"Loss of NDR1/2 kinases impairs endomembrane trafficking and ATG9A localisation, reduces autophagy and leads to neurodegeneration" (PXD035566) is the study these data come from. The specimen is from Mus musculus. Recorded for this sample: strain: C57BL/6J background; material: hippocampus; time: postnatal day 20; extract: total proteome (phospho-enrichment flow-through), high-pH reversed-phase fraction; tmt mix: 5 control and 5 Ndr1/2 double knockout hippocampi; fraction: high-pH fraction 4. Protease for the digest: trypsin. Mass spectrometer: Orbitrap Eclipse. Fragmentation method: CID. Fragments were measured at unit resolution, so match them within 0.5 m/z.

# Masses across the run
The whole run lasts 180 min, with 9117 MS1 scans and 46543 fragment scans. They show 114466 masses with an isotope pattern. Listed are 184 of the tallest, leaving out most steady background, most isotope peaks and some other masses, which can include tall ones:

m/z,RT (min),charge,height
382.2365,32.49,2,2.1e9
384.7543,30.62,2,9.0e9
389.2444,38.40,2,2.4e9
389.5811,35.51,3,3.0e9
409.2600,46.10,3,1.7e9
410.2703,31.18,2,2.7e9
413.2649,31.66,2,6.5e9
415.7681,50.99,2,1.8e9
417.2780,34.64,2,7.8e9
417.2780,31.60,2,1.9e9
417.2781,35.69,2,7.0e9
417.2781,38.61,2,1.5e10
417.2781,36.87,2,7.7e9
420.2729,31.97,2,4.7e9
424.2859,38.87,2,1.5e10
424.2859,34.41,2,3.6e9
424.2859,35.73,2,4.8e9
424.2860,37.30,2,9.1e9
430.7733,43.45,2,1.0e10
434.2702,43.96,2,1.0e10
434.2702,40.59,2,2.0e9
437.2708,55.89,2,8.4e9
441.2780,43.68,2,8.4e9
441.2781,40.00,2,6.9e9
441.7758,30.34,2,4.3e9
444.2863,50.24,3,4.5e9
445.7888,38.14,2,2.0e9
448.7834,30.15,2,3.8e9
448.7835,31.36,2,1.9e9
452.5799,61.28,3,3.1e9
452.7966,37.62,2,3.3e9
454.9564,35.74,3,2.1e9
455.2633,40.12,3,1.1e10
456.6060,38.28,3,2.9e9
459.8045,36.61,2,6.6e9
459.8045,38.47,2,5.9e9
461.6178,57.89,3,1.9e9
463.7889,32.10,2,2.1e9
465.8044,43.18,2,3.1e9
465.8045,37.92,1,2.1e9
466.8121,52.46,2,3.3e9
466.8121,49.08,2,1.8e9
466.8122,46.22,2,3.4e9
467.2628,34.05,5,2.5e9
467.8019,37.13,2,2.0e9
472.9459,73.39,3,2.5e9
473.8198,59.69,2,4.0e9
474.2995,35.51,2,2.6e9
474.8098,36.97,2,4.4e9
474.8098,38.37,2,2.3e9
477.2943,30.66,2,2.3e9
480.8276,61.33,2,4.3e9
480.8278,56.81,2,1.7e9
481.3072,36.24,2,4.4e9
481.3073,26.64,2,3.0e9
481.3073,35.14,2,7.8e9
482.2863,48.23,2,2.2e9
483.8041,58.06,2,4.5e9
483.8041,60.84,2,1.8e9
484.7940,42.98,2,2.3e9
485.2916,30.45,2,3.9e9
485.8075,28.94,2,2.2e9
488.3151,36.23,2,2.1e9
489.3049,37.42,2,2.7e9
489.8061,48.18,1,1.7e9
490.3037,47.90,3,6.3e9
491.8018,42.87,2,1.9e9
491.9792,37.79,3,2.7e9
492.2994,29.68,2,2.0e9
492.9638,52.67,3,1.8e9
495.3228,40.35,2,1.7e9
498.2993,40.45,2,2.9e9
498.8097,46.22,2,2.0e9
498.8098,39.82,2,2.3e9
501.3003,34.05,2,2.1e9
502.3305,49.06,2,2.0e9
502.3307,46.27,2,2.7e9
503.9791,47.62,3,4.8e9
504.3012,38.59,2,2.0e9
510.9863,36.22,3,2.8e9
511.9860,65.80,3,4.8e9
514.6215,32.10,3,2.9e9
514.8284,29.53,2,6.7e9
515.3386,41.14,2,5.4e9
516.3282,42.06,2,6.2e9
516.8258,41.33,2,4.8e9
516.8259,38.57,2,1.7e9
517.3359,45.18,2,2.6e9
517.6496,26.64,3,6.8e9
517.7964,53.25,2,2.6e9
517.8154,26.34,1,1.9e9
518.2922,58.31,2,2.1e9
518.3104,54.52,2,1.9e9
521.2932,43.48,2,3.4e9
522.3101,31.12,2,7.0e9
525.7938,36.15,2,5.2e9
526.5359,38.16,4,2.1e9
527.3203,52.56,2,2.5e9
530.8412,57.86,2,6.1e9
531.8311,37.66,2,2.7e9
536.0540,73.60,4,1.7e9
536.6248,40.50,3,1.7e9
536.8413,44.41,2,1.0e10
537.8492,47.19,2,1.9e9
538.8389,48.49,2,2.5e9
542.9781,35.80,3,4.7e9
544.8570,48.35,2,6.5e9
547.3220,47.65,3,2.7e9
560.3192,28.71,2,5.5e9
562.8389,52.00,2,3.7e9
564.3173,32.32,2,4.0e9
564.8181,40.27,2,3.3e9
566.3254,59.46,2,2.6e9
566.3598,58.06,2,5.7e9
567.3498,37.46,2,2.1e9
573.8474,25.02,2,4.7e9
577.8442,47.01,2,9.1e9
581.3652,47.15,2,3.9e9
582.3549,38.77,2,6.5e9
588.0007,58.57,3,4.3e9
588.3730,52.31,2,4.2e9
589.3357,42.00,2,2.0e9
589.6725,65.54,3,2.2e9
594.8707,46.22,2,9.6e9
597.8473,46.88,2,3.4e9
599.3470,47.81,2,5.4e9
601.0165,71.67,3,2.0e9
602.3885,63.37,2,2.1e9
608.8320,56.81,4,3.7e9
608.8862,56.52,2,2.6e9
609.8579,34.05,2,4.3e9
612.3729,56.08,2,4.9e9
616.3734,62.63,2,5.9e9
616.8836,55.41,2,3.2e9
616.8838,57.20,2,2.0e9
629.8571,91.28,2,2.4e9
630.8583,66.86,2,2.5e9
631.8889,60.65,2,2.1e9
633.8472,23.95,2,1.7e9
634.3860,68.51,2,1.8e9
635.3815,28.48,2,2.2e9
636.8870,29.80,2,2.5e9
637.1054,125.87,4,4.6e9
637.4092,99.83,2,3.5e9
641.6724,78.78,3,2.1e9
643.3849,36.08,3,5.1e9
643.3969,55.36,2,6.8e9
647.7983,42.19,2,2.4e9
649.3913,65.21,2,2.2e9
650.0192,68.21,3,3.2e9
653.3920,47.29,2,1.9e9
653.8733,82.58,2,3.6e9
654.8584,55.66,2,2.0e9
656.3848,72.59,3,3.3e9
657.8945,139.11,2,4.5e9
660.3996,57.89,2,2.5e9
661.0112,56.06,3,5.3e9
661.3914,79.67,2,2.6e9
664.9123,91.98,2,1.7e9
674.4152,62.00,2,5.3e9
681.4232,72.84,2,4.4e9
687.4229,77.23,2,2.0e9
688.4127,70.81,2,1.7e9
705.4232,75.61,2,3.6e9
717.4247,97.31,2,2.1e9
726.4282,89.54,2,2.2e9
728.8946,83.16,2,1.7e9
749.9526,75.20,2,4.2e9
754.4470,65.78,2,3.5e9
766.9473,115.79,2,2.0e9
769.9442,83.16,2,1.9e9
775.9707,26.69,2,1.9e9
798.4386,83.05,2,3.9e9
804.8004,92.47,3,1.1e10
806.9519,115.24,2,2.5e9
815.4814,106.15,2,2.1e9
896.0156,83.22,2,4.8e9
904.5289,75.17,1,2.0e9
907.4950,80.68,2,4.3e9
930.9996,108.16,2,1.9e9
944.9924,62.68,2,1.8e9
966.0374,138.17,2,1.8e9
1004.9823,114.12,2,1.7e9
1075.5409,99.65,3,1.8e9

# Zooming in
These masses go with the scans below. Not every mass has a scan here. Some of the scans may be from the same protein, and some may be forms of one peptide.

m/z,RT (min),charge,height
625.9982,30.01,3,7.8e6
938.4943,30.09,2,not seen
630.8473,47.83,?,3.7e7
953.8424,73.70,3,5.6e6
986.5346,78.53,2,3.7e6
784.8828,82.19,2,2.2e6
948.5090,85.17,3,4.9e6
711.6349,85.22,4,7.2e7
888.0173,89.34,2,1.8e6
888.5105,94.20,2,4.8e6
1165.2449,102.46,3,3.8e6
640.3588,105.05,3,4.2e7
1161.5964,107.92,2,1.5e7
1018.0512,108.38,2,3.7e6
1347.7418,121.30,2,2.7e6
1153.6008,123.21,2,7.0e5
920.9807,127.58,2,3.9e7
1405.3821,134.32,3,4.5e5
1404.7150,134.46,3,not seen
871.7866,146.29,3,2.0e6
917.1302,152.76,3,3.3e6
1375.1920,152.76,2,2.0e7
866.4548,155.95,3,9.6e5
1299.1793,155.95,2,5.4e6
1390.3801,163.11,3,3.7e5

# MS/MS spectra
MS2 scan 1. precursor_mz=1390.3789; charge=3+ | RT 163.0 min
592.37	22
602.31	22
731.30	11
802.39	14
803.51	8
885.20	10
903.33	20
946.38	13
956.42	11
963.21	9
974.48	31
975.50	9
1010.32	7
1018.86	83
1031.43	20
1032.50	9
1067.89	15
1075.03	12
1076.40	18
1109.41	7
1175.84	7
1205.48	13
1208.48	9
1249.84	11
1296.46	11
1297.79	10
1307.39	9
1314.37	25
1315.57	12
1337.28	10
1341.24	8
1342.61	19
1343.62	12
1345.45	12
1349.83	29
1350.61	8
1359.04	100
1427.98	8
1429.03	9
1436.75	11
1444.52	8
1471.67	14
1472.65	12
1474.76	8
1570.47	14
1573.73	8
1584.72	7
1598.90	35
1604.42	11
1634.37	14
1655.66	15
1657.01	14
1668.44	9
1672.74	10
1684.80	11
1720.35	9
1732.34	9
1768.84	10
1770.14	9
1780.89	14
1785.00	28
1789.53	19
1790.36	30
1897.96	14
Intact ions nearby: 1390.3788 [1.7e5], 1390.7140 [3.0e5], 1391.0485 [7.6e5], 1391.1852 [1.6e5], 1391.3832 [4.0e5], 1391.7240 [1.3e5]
Interpretation: (tmt)-GLSDEATAGPSVAGTEFSNIPGLLAIEHELQQDSEK(tmt)
Confidence: firm, 99%
From: WD repeat-containing protein 44 (Wdr44, Q6NVE8)
Matched peaks:
1018.86,y16++
974.48,b8+
1349.83,b26++
592.37,y3+
602.31,b4+
1031.43,b9+
903.33,b7+
1342.61,y9+
1789.53,b33++
1076.40,y7+
1067.89,b20++
1655.66,y12+
1471.67,y10+
802.39,b6+
1205.48,y8+
946.38,y6-NH3+ or a8+
1472.65,y10+ M+1
1343.62,y9+ M+1
1075.03,y17++
731.30,b5+
1684.80,y30++
956.42,b8-H2O+
1768.84,y13+
1672.74,b16+
885.20,y13++ or b7-H2O+
1032.50,b9+ M+1
975.50,b8+ M+1
1732.34,b32++
963.21,y6+
1720.35,y31++
803.51,b6+ M+1
1427.98,y24++
1175.84,y19++
1584.72,y11+

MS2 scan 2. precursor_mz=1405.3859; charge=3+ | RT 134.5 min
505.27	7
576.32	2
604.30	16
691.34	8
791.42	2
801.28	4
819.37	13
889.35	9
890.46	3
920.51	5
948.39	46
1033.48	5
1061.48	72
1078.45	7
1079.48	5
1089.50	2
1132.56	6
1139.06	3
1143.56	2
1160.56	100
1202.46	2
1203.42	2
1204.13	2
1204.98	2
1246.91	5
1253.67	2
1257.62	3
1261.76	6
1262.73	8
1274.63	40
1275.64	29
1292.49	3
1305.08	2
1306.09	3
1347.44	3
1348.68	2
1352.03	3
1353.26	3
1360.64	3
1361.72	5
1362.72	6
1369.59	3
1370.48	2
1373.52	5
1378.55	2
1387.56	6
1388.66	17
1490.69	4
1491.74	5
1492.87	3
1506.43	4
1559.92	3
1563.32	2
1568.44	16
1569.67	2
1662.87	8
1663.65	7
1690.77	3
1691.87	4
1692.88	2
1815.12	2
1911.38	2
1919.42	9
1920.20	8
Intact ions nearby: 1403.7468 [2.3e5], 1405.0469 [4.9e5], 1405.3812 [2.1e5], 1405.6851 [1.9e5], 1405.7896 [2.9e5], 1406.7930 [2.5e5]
Interpretation: (tmt)-ENITSDSLLTTNMASENTVRDSLPSLDLASATSGDK(tmt) with an M+2 precursor
Confidence: tentative, 55%
Other possibilities: (tmt)-ENITSDSLLTTNMASEN(deam)TVRDSLPSLDLASATSGDK(tmt) with an M+1 precursor (speculative, 20%); (tmt)-ENITSDSLLTTN(deam)MASENTVRDSLPSLDLASATSGDK(tmt) with an M+1 precursor (speculative, 10%); none of these (speculative, 15%)
From: WD repeat-containing protein 44 (Wdr44, Q6NVE8)
Matched peaks under the best match:
1061.48,y9-NH3+ or a8+
948.39,y8-NH3+ or a7+
889.35,b6+
1919.42,b35++
1078.45,y9+
1261.76,b21++
1361.72,b23++
1246.91,y22++
1079.48,y9+ M+1
1490.69,y13+
1691.87,y15+ M+1
1690.77,y15+
890.46,b6+ M+1
1305.08,b22++
1089.50,b8+

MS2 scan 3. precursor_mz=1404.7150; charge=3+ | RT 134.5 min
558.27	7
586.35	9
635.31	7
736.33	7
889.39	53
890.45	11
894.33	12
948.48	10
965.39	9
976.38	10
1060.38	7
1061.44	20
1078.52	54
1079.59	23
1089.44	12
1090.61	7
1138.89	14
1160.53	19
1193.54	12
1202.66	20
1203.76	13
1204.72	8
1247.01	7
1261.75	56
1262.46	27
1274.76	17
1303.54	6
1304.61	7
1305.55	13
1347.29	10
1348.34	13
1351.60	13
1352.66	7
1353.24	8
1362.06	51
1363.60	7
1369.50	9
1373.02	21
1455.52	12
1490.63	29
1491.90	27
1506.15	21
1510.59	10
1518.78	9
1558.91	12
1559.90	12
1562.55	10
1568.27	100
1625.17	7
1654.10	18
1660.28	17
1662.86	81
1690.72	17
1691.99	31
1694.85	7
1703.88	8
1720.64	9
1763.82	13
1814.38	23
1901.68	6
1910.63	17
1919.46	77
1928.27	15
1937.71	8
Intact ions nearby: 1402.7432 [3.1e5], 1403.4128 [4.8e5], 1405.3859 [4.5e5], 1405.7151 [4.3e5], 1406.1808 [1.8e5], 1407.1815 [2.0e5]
Interpretation: (tmt)-ENITSDSLLTTNMASENTVRDSLPSLDLASATSGDK(tmt)
Confidence: firm, 99%
From: WD repeat-containing protein 44 (Wdr44, Q6NVE8)
Matched peaks:
1568.27,b27++
1261.75,b21++
1078.52,y9+
889.39,b6+
1362.06,b23++
1490.63,y13+
1814.38,y33++
1079.59,y9+ M+1
1506.15,y27++
1061.44,y9-NH3+ or a8+
1202.66,b9+
1690.72,y15+
1660.28,b29++
1138.89,y20++
1305.55,b22++
1203.76,b9+ M+1
1763.82,y32++
1558.91,b27-H2O++
894.33,y7+
1089.44,b8+
1455.52,y26++
1193.54,y10+
890.45,b6+ M+1
948.48,y8-NH3+ or a7+
976.38,b7+
1510.59,b26++
1562.55,y28++
1518.78,b12+
965.39,y8+
586.35,b3+
1720.64,b14+
635.31,y4+
736.33,y5+
558.27,a3+
1247.01,y22++
1060.38,y9-H2O+
1090.61,b8+ M+1
1303.54,b10+

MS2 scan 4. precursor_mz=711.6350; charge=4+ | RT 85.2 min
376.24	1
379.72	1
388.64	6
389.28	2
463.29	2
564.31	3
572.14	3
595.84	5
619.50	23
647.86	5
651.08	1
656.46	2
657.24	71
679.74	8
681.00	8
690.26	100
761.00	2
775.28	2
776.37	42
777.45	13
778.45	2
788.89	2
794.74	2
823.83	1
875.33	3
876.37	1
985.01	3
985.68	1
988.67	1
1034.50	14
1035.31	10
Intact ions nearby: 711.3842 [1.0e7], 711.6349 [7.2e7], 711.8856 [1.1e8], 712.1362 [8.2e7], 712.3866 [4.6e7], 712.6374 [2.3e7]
Interpretation: (tmt)-MPSK(tmt)PGEDFEHAALVPDTSK(tmt)
Confidence: firm, 99%
From: Microtubule-associated protein 2 (Map2, P20357)
Matched peaks:
690.26,b15+++
657.24,b14+++
776.37,y5+
619.50,b13+++
1034.50,b15++
777.45,y5+ M+1
388.64,y5++
564.31,y3+
875.33,y6+
985.01,b14++
463.29,y2+
376.24,y1+
876.37,y6+ M+1

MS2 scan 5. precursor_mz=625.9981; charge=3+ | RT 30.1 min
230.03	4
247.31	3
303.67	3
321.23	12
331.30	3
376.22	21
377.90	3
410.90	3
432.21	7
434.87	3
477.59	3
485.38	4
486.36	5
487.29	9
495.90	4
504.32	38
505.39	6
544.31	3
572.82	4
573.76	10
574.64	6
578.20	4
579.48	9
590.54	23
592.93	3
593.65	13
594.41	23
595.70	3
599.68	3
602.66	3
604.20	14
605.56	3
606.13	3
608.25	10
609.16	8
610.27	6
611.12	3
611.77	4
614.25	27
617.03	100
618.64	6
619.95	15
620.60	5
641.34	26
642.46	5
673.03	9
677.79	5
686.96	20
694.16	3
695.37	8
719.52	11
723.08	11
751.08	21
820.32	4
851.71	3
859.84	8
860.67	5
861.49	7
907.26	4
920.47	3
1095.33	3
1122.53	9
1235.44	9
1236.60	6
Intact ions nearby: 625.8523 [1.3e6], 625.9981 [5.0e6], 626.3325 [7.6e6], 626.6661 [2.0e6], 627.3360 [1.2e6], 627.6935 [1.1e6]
Interpretation: (tmt)-SDGTETSTNLHQK(tmt)
Confidence: firm, 99%
From: Prolyl endopeptidase (Prep, Q9QUR6)
Matched peaks:
504.32,y2+
641.34,y3+
751.08,b12++
376.22,y1+
686.96,b11++
619.95,precursor-H2O+++
321.23,y3++
723.08,y11++
1122.53,b9+
1235.44,b10+
487.29,y2-NH3+
579.48,y8++
432.21,b2+
505.39,y2+ M+1
1236.60,b10+ M+1
486.36,y2-H2O+
642.46,y3+ M+1
485.38,y6++
907.26,b7+
820.32,b6+
377.90,y4++
434.87,y5++

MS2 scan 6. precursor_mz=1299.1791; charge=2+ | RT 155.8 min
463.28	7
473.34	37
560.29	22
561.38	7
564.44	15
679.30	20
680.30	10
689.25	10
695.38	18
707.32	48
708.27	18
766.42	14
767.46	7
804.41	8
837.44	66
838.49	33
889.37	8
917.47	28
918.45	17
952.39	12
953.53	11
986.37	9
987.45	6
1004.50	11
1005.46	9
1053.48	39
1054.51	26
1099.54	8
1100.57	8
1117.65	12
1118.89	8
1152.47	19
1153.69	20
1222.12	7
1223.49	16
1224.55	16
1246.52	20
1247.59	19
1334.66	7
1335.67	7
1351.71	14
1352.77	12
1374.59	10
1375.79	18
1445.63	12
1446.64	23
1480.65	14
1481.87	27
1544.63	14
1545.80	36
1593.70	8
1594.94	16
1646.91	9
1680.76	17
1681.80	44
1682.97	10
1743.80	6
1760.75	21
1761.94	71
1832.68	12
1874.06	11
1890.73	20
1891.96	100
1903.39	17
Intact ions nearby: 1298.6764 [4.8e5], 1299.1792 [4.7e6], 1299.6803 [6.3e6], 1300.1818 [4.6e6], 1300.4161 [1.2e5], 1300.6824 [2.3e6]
Interpretation: (tmt)-QDSFPISLEQAVTDAAMTSK(tmt)
Confidence: firm, 99%
From: Microtubule-associated protein 2 (Map2, P20357)
Matched peaks:
837.44,y6+
707.32,b4+
1053.48,y8+
473.34,b2+
838.49,y6+ M+1
917.47,b6+
1054.51,y8+ M+1
560.29,b3+
1760.75,b14+
1890.73,y16+
679.30,a4+
1246.52,b9+
1152.47,y9+
1247.59,b9+ M+1
708.27,b4+ M+1
695.38,y4+
1680.76,y14+
918.45,b6+ M+1
1223.49,y10+
1224.55,y10+ M+1
564.44,y3+
1480.65,y12+
766.42,y5+
1351.71,y11+
1544.63,b12+
952.39,y7+
1352.77,y11+ M+1
1445.63,b11+
1117.65,b8+
1004.50,b7+
1374.59,b10+
689.25,b4-H2O+
986.37,b7-H2O+
804.41,b5+
1099.54,b8-H2O+
889.37,a6+
1593.70,y13+
463.28,y2+
767.46,y5+ M+1
1334.66,y11-NH3+
1335.67,y11-NH3+ M+1
561.38,b3+ M+1
1743.80,b14-NH3+

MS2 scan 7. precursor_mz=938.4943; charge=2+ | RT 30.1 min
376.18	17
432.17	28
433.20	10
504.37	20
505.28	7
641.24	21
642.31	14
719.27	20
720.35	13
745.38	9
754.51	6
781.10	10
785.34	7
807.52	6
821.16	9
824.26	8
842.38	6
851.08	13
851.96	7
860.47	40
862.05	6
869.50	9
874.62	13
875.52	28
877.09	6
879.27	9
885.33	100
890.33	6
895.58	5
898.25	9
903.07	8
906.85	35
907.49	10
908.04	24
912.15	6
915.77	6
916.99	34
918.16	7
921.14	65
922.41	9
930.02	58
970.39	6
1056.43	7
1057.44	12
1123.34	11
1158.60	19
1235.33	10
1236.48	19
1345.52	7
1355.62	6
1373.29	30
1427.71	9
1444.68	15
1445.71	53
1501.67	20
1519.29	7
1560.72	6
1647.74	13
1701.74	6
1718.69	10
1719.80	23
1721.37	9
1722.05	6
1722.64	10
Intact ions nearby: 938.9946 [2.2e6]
The same neutral mass as scan 5, at another charge and at about the same time. Shared peaks include scan 5's b2+, b7+, y1+, y2+ and y3+.
Interpretation: (tmt)-SDGTETSTNLHQK(tmt)
Confidence: firm, 99%
From: Prolyl endopeptidase (Prep, Q9QUR6)
Matched peaks:
432.17,b2+
641.24,y3+
504.37,y2+
719.27,b5+
376.18,y1+
1444.68,y11+
907.49,b7+
433.20,b2+ M+1
1427.71,y11-NH3+
505.28,y2+ M+1
1056.43,y7+
890.33,b7-NH3+
754.51,y4+
1355.62,b11-NH3+

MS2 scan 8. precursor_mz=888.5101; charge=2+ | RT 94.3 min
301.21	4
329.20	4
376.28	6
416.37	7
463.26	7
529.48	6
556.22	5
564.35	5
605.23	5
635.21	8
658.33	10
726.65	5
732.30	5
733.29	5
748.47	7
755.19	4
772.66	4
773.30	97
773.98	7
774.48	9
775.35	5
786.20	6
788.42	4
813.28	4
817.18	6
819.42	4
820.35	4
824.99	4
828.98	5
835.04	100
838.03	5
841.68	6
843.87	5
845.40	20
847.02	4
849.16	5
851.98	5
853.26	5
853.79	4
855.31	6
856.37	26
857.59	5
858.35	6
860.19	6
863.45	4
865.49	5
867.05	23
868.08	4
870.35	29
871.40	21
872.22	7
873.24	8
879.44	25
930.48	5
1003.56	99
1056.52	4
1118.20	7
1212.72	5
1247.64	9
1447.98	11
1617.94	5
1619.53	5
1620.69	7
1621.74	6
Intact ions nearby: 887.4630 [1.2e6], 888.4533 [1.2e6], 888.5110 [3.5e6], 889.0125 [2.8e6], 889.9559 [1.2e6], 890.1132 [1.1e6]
Interpretation: (tmt)-VSLQ(deam)DPSALATSK(tmt)
Confidence: firm, 99%
From: Microtubule-associated protein 2 (Map2, P20357)
Matched peaks:
1003.56,y8+
773.30,b5+
870.35,b6+
879.44,precursor-H2O++
1447.98,y12+
658.33,b4+
1247.64,y10+
635.21,y4+
463.26,y2+
748.47,y5+
416.37,b2+
529.48,b3+
376.28,y1+
1212.72,b10+
564.35,y3+
819.42,y6+
329.20,b1+
301.21,a1+

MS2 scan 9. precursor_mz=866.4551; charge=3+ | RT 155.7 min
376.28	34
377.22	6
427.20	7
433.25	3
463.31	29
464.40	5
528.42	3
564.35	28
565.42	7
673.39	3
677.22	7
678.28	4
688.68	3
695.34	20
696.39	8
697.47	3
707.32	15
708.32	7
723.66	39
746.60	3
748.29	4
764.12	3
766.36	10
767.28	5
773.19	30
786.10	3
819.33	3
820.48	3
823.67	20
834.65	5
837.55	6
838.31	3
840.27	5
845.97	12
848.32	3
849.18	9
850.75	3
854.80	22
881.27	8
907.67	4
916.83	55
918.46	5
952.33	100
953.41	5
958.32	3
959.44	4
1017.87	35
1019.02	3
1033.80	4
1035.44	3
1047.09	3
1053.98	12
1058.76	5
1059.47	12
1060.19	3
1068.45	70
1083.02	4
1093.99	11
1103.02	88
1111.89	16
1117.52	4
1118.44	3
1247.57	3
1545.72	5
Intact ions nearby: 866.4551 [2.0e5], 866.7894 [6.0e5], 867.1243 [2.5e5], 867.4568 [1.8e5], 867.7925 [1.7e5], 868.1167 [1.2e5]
Same neutral mass as scan 6, in a different charge state and at about the same time. Shared peaks include scan 6's b4+, b8+, y2+, y3+, y4+, y5+ and y6+.
Interpretation: (tmt)-QDSFPISLEQAVTDAAMTSK(tmt)
Confidence: firm, 99%
From: Microtubule-associated protein 2 (Map2, P20357)
Matched peaks:
952.33,b16++ or y7+
1103.02,b19-H2O++
1068.45,b18++
916.83,b15++
723.66,b11++
1017.87,b17++
376.28,y1+
773.19,b12++
463.31,y2+
564.35,y3+
695.34,y4+
823.67,b13++
1111.89,b19++ or y19-H2O++
707.32,b4+
1053.98,y18-H2O++
1059.47,b18-H2O++ or b18-NH3++
766.36,y5+
881.27,b14++
696.39,y4+ M+1
565.42,y3+ M+1
708.32,b4+ M+1
837.55,y6+
377.22,y1+ M+1
464.40,y2+ M+1
767.28,y5+ M+1
1117.52,b8+
1035.44,y8-H2O+
820.48,y6-NH3+
1118.44,b8+ M+1

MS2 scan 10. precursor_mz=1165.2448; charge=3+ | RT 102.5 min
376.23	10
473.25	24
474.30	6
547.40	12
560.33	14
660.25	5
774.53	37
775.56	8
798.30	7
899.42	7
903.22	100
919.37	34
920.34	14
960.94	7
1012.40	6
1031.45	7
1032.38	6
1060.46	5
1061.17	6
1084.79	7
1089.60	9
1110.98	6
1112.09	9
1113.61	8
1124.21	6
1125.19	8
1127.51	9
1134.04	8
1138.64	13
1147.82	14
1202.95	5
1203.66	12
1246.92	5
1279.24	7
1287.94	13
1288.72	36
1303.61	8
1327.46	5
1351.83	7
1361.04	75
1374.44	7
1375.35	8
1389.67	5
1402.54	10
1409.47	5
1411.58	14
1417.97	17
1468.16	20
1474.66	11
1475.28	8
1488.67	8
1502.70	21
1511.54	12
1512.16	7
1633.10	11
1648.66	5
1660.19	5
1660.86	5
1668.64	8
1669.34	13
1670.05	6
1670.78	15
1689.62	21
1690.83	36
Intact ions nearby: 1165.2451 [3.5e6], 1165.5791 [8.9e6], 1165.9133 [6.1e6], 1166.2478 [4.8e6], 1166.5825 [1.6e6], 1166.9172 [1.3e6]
Interpretation: (tmt)-STELGSDYYELSDSRGSAQESLDTISPK(tmt)
Confidence: firm, 99%
From: Microtubule-associated protein 2 (Map2, P20357)
Matched peaks:
903.22,y15++
1361.04,b23++
774.53,y5+
919.37,b7+
473.25,y2+
1689.62,b13+
1502.70,b26-NH3++ or b26-H2O++
1468.16,b25++
1417.97,y24++ or y11+
560.33,y3+
1411.58,b24++
920.34,b7+ M+1
1138.64,b19++
1287.94,y21++
1511.54,b26++
547.40,b3+
1474.66,y25++
376.23,y1+
1402.54,b24-H2O++ or b24-NH3++
1089.60,y8+
1125.19,y19++
775.56,y5+ M+1
1279.24,y21-H2O++
1374.44,b10+
474.30,y2+ M+1
1202.95,b20++
1060.46,y18++
660.25,b4+
1246.92,b21++

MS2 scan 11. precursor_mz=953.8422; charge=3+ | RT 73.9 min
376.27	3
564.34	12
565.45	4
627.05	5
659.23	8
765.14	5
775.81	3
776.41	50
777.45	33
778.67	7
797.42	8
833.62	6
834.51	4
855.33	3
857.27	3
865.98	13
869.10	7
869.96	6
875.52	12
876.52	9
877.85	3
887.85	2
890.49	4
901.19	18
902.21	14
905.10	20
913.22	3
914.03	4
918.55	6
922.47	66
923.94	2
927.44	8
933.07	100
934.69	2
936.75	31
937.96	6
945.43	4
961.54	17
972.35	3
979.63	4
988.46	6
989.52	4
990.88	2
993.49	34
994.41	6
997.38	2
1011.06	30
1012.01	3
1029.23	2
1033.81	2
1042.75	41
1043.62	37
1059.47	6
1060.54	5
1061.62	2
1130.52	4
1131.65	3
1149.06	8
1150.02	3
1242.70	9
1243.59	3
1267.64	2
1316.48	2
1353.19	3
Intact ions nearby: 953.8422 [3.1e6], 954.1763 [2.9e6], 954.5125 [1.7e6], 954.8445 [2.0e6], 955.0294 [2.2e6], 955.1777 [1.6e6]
Against scan 4, the neutral mass is about 15.99 Da heavier. Shared peaks include scan 4's y1+, y3+, y5+ and y6+. Moved by the same mass, divided by the ion's charge: scan 4's b14++ to 993.49, b15++ to 1042.75.
Interpretation: (tmt)-M(ox)PSK(tmt)PGEDFEHAALVPDTSK(tmt)
Confidence: firm, 99%
From: Microtubule-associated protein 2 (Map2, P20357)
Matched peaks:
776.41,y5+
1042.75,b15++
993.49,b14++
936.75,b13++
901.19,b12++
875.52,y6+
564.34,y3+
659.23,b8++
1059.47,y8+
988.46,y7+
918.55,b4+
1060.54,y8+ M+1
1130.52,y9+
989.52,y7+ M+1
565.45,y3+ M+1
376.27,y1+
1131.65,y9+ M+1
1267.64,y10+

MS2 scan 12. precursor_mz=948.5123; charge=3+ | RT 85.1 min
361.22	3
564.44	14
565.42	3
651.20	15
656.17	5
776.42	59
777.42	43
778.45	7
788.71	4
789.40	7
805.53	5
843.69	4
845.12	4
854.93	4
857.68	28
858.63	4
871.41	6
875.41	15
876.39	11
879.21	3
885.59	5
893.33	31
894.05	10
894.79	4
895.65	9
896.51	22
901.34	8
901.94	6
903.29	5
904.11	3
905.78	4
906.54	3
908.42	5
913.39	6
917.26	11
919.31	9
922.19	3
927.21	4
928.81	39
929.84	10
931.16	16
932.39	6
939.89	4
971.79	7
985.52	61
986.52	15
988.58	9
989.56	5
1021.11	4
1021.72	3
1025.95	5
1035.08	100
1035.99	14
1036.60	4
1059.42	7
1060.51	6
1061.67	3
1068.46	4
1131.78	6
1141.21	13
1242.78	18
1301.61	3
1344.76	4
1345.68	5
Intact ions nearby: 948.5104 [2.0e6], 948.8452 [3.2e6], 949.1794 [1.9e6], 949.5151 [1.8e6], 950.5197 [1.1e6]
Same neutral mass as scan 4, in a different charge state and at about the same time. Shared peaks include that scan's y3+, y5+ and y6+.
Interpretation: (tmt)-MPSK(tmt)PGEDFEHAALVPDTSK(tmt)
Confidence: firm, 99%
From: Microtubule-associated protein 2 (Map2, P20357)
Matched peaks:
985.52,b14++
776.42,y5+
928.81,b13++
893.33,b12++
857.68,b11++
651.20,b8++ or b14-H2O+++
875.41,y6+
564.44,y3+
876.39,y6+ M+1
988.58,y7+
919.31,b13-H2O++
989.56,y7+ M+1
565.42,y3+ M+1
361.22,b1+

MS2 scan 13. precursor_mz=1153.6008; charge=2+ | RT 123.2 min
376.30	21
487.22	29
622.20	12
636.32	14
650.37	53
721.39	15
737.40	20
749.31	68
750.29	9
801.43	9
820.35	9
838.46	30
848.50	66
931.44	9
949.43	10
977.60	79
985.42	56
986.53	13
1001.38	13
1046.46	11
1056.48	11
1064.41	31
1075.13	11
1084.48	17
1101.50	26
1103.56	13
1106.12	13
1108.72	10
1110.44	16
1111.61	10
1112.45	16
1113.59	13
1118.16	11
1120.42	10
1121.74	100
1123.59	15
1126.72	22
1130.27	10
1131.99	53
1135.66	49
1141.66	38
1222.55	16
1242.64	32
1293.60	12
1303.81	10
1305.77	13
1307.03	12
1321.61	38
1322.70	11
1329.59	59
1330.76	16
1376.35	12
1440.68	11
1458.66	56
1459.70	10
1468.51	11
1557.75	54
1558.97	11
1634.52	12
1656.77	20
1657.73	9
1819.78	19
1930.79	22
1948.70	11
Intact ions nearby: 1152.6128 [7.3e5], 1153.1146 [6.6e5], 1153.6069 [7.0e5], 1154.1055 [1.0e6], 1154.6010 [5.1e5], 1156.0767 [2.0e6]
Interpretation: (tmt)-GAEYVVESTGVFTTMEK(tmt)
Confidence: firm, 99%
From: Glyceraldehyde-3-phosphate dehydrogenase (Gapdh, P16858)
Matched peaks:
977.60,b7+
749.31,b5+
848.50,b6+
1329.59,y10+
985.42,y6+
1458.66,y11+
1557.75,y12+
650.37,b4+
1321.61,b11+
1141.66,y8+
1242.64,y9+
1064.41,b8+
838.46,y5+
487.22,b3+
1930.79,b16+
376.30,y1+
1656.77,y13+
737.40,y4+
1819.78,y14+
1084.48,y7+
1330.76,y10+ M+1
1222.55,b10+
1123.59,y8-H2O+
721.39,a5+
636.32,y3+
986.53,y6+ M+1
622.20,a4+ or y9++
1293.60,a11+
1322.70,b11+ M+1
1440.68,y11-H2O+ or a12+
1948.70,y15+
1046.46,b8-H2O+
1468.51,b12+
1459.70,y11+ M+1
949.43,a7+
1657.73,y13+ M+1
750.29,b5+ M+1
820.35,a6+ or y5-H2O+

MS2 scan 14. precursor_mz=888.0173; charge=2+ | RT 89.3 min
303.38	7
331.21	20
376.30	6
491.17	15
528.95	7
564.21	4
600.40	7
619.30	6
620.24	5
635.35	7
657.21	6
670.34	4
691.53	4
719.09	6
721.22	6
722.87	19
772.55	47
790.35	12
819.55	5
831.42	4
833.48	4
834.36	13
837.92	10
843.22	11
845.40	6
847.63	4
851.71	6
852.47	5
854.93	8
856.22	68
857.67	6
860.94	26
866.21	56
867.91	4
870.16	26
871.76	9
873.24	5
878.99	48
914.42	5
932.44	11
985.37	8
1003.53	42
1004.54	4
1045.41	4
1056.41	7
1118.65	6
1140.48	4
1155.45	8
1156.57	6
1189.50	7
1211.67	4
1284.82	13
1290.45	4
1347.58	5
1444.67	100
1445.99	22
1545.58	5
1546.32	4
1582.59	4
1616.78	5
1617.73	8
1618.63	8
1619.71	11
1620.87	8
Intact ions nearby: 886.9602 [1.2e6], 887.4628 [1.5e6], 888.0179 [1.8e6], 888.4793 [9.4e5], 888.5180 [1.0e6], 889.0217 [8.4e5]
Compared with scan 8, the neutral mass is about 0.99 Da lighter. Recurring here: that scan's y1+, y3+, y4+, y6+ and y8+.
Interpretation: (tmt)-VSLQDPSALATSK(tmt)
Confidence: firm, 99%
From: Microtubule-associated protein 2 (Map2, P20357)
Matched peaks:
878.99,precursor-H2O++
772.55,b5+
1003.53,y8+
1284.82,a11+
635.35,y4+
376.30,y1+
1118.65,y9+
819.55,y6+
1004.54,y8+ M+1
1211.67,b10+
1140.48,b9+
564.21,y3+

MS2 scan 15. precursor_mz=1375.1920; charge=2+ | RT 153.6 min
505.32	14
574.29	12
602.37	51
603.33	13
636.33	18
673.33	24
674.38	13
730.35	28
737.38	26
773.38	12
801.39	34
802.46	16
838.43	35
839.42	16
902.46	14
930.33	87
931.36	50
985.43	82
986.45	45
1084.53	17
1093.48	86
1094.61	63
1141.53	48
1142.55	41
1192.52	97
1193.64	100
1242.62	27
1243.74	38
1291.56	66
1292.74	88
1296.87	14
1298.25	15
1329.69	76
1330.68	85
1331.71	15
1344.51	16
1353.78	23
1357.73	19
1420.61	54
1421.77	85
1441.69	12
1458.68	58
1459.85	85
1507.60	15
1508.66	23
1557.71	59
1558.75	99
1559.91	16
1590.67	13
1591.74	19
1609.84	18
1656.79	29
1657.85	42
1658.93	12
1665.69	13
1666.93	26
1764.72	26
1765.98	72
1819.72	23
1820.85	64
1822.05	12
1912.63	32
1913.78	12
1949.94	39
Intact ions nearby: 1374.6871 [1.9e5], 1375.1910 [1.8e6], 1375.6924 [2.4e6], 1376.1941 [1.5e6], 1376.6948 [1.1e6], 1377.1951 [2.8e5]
Relative to scan 13, the neutral mass is about 443.18 Da heavier. Recurring here: that scan's y7+, y8+, y9+, y10+, y11+, y12+, y13+ and y14+. Shifted by that mass: scan 13's b3+ to 930.33 (b7+ here), b4+ to 1093.48 (b8+ here), b5+ to 1192.52 (b9+ here), b6+ to 1291.56 (b10+ here), b7+ to 1420.61 (b11+ here).
Interpretation: (tmt)-WGEAGAEYVVESTGVFTTMEK(tmt)
Confidence: firm, 99%
From: Glyceraldehyde-3-phosphate dehydrogenase (Gapdh, P16858)
Matched peaks:
1192.52,b9+
930.33,b7+
1093.48,b8+
985.43,y6+
1329.69,y10+
1291.56,b10+
1094.61,b8+ M+1
1557.71,y12+
1458.68,y11+
1420.61,b11+
602.37,b3+
931.36,b7+ M+1
1141.53,y8+
986.45,y6+ M+1
1142.55,y8+ M+1
838.43,y5+
801.39,b6+
1656.79,y13+
730.35,b5+
1242.62,y9+
737.38,y4+
1764.72,b15+
673.33,b4+
1819.72,y14+
636.33,y3+
1084.53,y7+
839.42,y5+ M+1
802.46,b6+ M+1
1507.60,b12+
505.32,y2+
902.46,a7+
1590.67,b13-H2O+
674.38,b4+ M+1
603.33,b3+ M+1
1665.69,b14+
773.38,a6+
574.29,a3+
1441.69,y11-NH3+

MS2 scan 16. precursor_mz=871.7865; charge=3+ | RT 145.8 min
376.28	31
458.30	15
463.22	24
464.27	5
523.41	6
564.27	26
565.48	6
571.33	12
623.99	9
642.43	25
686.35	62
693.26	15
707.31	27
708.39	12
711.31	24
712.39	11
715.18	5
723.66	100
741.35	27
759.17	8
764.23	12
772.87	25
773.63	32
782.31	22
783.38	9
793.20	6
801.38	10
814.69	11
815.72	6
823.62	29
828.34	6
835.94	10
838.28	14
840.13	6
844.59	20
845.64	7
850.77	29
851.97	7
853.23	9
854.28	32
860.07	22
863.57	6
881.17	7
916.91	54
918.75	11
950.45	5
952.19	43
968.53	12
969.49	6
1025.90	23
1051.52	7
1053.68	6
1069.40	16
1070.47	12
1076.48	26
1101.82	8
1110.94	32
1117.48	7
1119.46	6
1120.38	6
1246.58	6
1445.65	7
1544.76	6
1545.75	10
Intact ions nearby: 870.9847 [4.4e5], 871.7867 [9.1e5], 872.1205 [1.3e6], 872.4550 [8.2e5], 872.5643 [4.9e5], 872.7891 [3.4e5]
Compared with scan 6, the neutral mass is about 15.99 Da heavier. Shared peaks include scan 6's b4+, b8+, b9+, b11+, b12+, y2+ and y3+. Moved by the same mass: that scan's y4+ to 711.31, y5+ to 782.31, y7+ to 968.53, y8+ to 1069.40.
Interpretation: (tmt)-QDSFPISLEQAVTDAAM(ox)TSK(tmt)
Confidence: firm, 99%
From: Microtubule-associated protein 2 (Map2, P20357)
Matched peaks:
723.66,b11++
916.91,b15++
952.19,b16++
1110.94,b19-H2O++
376.28,y1+
823.62,b13++
707.31,b4+
1076.48,b18++
564.27,y3+
772.87,b12++
711.31,y4+
463.22,y2+
1025.90,b17++
782.31,y5+
1069.40,y8+
693.26,y4-H2O+
708.39,b4+ M+1
968.53,y7+
1070.47,y8+ M+1
712.39,y4+ M+1
783.38,y5+ M+1
623.99,b9++
881.17,b14++
1117.48,b8+
1051.52,y8-H2O+
1445.65,b11+
1544.76,b12+
1246.58,b9+
969.49,y7+ M+1
950.45,y7-H2O+
464.27,y2+ M+1

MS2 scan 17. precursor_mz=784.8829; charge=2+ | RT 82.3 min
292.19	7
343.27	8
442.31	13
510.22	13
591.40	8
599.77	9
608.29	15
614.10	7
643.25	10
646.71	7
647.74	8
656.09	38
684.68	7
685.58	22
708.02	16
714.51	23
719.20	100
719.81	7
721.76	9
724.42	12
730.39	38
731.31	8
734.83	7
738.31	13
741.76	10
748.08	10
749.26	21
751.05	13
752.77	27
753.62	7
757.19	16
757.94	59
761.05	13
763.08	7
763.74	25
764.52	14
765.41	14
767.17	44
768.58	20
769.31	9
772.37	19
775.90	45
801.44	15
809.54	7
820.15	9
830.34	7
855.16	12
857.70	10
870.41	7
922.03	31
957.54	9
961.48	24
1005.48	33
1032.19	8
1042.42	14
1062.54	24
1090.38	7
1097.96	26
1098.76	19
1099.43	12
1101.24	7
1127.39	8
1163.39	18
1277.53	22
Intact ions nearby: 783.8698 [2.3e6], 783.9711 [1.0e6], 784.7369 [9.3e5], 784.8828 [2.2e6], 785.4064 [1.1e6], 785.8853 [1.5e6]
Interpretation: (tmt)-IVSNASC(cam)TTNC(cam)L
Confidence: firm, 99%
From: Glyceraldehyde-3-phosphate dehydrogenase (Gapdh, P16858) (or a close relative)
Matched peaks:
775.90,precursor-H2O++
1062.54,b8+
961.48,b7+
714.51,b5+
1277.53,b10+
1163.39,b9+
608.29,y5+
801.44,b6+
442.31,b2+
855.16,y7+
643.25,b4+
1127.39,y10+
343.27,b1+
292.19,y2+

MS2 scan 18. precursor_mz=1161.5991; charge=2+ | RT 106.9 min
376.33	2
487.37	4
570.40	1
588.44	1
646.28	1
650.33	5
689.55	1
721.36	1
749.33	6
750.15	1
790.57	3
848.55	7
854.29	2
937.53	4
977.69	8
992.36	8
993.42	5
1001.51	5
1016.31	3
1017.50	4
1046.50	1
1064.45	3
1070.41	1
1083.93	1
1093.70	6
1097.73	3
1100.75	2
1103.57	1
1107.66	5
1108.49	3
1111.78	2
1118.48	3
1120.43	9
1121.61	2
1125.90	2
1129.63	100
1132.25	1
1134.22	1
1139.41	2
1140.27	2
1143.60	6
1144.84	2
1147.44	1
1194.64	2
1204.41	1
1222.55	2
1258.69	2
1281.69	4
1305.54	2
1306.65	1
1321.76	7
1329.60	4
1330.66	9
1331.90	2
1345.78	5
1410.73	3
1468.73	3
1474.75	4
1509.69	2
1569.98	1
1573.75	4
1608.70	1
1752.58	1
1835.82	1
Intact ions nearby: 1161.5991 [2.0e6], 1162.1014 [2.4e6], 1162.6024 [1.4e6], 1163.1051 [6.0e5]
Compared with scan 13, this peptide measures about 16.00 Da heavier. Recurring here: that scan's b4+, b5+, b6+, b7+, b8+, b11+, b12+ and y1+. Shifted by that mass: scan 13's y6+ to 1001.51, y7+ to 1100.75, y9+ to 1258.69, y10+ to 1345.78, y11+ to 1474.75.
Interpretation: (tmt)-GAEYVVESTGVFTTM(ox)EK(tmt)
Confidence: firm, 99%
From: Glyceraldehyde-3-phosphate dehydrogenase (Gapdh, P16858)
Matched peaks:
977.69,b7+
848.55,b6+
1321.76,b11+
749.33,b5+
1345.78,y10+
1001.51,y6+
650.33,b4+
1474.75,y11+
1573.75,y12+
1064.45,b8+
1468.73,b12+
1100.75,y7+
1258.69,y9+
376.33,y1+
750.15,b5+ M+1

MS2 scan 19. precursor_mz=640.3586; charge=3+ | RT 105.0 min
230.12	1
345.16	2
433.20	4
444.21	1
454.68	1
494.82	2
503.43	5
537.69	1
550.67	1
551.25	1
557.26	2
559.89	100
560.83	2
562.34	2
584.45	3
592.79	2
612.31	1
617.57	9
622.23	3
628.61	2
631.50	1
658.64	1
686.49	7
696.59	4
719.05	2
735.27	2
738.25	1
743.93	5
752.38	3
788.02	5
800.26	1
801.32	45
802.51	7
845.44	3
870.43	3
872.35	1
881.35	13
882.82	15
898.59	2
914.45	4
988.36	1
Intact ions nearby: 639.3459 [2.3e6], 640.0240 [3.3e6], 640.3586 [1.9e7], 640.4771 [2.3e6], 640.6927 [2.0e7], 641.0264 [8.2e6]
Interpretation: (tmt)-DVLEDIPRW(kyn)EGK(tmt)
Confidence: good, 90%
From: Microtubule-associated protein 2 (Map2, P20357)
Matched peaks:
559.89,y7++
801.32,b5+
617.57,y8++
686.49,b4+
802.51,b5+ M+1
788.02,y11++
743.93,b10++
503.43,y6++
433.20,y2+
914.45,b6+
752.38,y4+
584.45,b8++
345.16,b1+
557.26,b3+

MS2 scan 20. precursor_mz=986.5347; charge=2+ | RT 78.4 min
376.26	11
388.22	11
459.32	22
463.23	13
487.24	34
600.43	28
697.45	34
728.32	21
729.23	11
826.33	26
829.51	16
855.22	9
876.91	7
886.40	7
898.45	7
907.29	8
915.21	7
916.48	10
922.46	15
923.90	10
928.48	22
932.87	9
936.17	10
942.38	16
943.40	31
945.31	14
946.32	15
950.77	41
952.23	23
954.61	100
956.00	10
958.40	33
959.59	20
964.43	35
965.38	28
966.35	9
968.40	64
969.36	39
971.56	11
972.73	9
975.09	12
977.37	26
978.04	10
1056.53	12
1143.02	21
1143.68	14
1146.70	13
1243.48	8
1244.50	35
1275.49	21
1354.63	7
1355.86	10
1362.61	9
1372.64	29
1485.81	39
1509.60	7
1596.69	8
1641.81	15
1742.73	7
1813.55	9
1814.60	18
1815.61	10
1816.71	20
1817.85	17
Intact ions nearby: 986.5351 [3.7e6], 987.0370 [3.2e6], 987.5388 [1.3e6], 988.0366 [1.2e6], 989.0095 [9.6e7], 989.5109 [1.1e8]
Interpretation: (tmt)-TGVIQTSTEQ(deam)SFSK(tmt)
Confidence: firm, 99%
From: Microtubule-associated protein 2 (Map2, P20357)
Matched peaks:
1485.81,y11+
1244.50,y9+
697.45,y4+
487.24,b3+
1372.64,y10+
600.43,b4+
826.33,y5+
977.37,precursor-H2O++
459.32,a3+
728.32,b5+
1275.49,b10+
829.51,b6+
1641.81,y13+
1143.68,y8+
463.23,y2+
1146.70,b9+
1056.53,y7+
388.22,b2+
376.26,y1+
729.23,b5+ M+1
916.48,b7+
1362.61,b11+
1596.69,b13+
1509.60,b12+
898.45,b7-H2O+
1354.63,y10-H2O+

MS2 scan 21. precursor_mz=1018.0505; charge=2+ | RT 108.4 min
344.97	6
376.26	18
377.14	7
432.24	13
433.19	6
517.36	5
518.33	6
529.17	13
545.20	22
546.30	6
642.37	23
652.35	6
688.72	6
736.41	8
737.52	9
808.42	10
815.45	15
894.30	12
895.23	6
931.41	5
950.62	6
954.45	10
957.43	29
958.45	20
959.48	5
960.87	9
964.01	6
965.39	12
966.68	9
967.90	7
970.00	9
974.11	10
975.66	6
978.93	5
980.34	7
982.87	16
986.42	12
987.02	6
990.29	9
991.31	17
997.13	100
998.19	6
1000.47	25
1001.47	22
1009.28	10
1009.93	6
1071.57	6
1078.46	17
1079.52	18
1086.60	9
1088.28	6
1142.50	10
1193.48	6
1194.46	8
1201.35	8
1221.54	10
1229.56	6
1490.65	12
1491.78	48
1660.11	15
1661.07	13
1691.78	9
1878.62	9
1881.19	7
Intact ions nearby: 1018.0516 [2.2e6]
Against scan 3, the neutral mass is about 2177.04 Da lighter. Shared peaks include scan 3's y5+, y7+, y8+, y9+, y10+ and y13+.
Interpretation: (tmt)-DSLPSLDLASATSGDK(tmt)
Confidence: firm, 99%
From: WD repeat-containing protein 44 (Wdr44, Q6NVE8)
Matched peaks:
957.43,b7+
642.37,b4+
545.20,b3+
958.45,b7+ M+1
376.26,y1+
1078.46,y9+
432.24,b2+
894.30,y7+
1490.65,y13+
965.39,y8+
1009.28,precursor-H2O++
736.41,y5+
1193.48,y10+
895.23,y7+ M+1
546.30,b3+ M+1
344.97,b1+
517.36,a3+

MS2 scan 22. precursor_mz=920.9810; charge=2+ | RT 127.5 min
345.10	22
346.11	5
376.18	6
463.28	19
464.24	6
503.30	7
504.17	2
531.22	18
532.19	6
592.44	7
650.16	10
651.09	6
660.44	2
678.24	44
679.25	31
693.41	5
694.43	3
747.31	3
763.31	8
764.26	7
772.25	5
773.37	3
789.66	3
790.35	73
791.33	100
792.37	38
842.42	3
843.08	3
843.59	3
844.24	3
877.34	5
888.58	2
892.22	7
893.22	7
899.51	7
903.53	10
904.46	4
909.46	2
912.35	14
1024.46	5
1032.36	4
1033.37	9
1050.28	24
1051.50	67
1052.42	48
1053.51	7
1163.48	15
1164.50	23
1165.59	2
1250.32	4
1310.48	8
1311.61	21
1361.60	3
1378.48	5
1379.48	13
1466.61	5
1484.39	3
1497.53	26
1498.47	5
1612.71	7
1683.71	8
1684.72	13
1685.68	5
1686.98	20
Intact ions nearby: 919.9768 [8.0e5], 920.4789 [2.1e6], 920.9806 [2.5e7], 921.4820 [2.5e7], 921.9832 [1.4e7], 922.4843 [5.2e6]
Interpretation: (tmt)-DWFIEMPTESK(tmt)
Confidence: firm, 99%
From: Microtubule-associated protein 2 (Map2, P20357)
Matched peaks:
791.33,b4+
790.35,y5+
1051.50,b6+
1052.42,b6+ M+1
678.24,b3+
792.37,b4+ M+1
1050.28,y7+
345.10,b1+
463.28,y2+
531.22,b2+
1163.48,y8+
650.16,a3+
1033.37,b6-H2O+ or y7-NH3+
763.31,a4+
1310.48,y9+
592.44,y3+
503.30,a2+
532.19,b2+ M+1
464.24,y2+ M+1
376.18,y1+
693.41,y4+
772.25,y5-H2O+
1378.48,b9+
1032.36,y7-H2O+
694.43,y4+ M+1

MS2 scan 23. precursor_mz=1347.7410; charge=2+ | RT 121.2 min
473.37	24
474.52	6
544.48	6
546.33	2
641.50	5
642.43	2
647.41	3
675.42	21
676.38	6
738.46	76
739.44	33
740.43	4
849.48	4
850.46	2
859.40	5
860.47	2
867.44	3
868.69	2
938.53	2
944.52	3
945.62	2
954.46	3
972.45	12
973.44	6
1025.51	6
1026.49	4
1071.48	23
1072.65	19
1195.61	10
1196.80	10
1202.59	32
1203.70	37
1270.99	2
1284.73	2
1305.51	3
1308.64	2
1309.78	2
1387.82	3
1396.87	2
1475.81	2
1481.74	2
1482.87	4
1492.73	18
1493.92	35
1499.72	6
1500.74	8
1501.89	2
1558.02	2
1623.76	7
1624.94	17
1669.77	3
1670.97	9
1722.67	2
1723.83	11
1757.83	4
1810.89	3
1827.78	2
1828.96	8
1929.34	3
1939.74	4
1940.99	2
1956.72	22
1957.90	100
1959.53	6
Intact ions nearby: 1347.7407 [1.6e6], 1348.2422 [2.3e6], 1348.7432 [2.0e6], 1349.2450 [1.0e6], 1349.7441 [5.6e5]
Interpretation: (tmt)-QSTEPSIVMPSIGLSAEPPAPK(tmt)
Confidence: firm, 99%
From: Microtubule-associated protein 2 (Map2, P20357)
Matched peaks:
738.46,y5+
739.44,y5+ M+1
1202.59,b9+
473.37,y2+
1071.48,b8+
1956.72,b17+
675.42,b4+
1072.65,b8+ M+1
1492.73,y13+
972.45,b7+
1195.61,y10+
1623.76,y14+
973.44,b7+ M+1
544.48,y3+
676.38,b4+ M+1
1499.72,b12+
1025.51,y8+
474.52,y2+ M+1
641.50,y4+
859.40,b6+
849.48,y6-H2O+
1482.87,b12-NH3+
1026.49,y8+ M+1
1669.77,b14+
944.52,a7+
867.44,y6+
954.46,b7-H2O+
647.41,a4+
1810.89,b16-NH3+
938.53,y7+
546.33,b3+
1481.74,b12-H2O+
1308.64,y11+
1827.78,b16+
860.47,b6+ M+1
642.43,y4+ M+1
1475.81,y13-NH3+
1309.78,y11+ M+1

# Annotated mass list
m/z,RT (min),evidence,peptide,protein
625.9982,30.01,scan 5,(tmt)-SDGTETSTNLHQK(tmt),Prep
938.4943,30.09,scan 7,(tmt)-SDGTETSTNLHQK(tmt),Prep
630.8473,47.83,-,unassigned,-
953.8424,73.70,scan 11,(tmt)-M(ox)PSK(tmt)PGEDFEHAALVPDTSK(tmt),Map2
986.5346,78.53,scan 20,(tmt)-TGVIQTSTEQ(deam)SFSK(tmt),Map2
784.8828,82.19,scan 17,(tmt)-IVSNASC(cam)TTNC(cam)L,Gapdh (or a close relative)
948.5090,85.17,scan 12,(tmt)-MPSK(tmt)PGEDFEHAALVPDTSK(tmt),Map2
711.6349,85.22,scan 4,(tmt)-MPSK(tmt)PGEDFEHAALVPDTSK(tmt),Map2
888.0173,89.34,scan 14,(tmt)-VSLQDPSALATSK(tmt),Map2
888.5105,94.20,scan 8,(tmt)-VSLQ(deam)DPSALATSK(tmt),Map2
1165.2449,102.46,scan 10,(tmt)-STELGSDYYELSDSRGSAQESLDTISPK(tmt),Map2
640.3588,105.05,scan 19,(tmt)-DVLEDIPRW(kyn)EGK(tmt),Map2
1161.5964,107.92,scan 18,(tmt)-GAEYVVESTGVFTTM(ox)EK(tmt),Gapdh
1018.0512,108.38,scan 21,(tmt)-DSLPSLDLASATSGDK(tmt),Wdr44
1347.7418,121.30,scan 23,(tmt)-QSTEPSIVMPSIGLSAEPPAPK(tmt),Map2
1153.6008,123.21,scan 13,(tmt)-GAEYVVESTGVFTTMEK(tmt),Gapdh
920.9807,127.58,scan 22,(tmt)-DWFIEMPTESK(tmt),Map2
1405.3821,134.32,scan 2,(tmt)-ENITSDSLLTTNMASENTVRDSLPSLDLASATSGDK(tmt) with an M+2 precursor (uncertain),Wdr44
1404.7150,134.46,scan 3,(tmt)-ENITSDSLLTTNMASENTVRDSLPSLDLASATSGDK(tmt),Wdr44
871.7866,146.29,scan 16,(tmt)-QDSFPISLEQAVTDAAM(ox)TSK(tmt),Map2
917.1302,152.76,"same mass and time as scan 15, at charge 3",(tmt)-WGEAGAEYVVESTGVFTTMEK(tmt),Gapdh
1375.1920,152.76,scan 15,(tmt)-WGEAGAEYVVESTGVFTTMEK(tmt),Gapdh
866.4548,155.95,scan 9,(tmt)-QDSFPISLEQAVTDAAMTSK(tmt),Map2
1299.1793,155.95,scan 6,(tmt)-QDSFPISLEQAVTDAAMTSK(tmt),Map2
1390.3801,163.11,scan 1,(tmt)-GLSDEATAGPSVAGTEFSNIPGLLAIEHELQQDSEK(tmt),Wdr44

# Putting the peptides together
- Scans 1, 2, 3 and 21: 3 peptides of WD repeat-containing protein 44 (Wdr44, Q6NVE8). These scans cover residues 88-123 and 281-316 of its 915 residues.
- Scans 4, 6, 8, 9, 10, 11, 12, 14, 16, 19, 20, 22 and 23: 8 peptides of Microtubule-associated protein 2 (Map2, P20357). These scans cover residues 184-203, 237-258, 262-272, 294-305, 350-362, 466-479, 494-513 and 583-610 of its 1828 residues.
- Scans 13, 15, 17 and 18: 3 peptides of Glyceraldehyde-3-phosphate dehydrogenase (Gapdh, P16858). These scans cover residues 85-105 and 144-155 of its 333 residues. 1 of the peptides could also come from a close relative.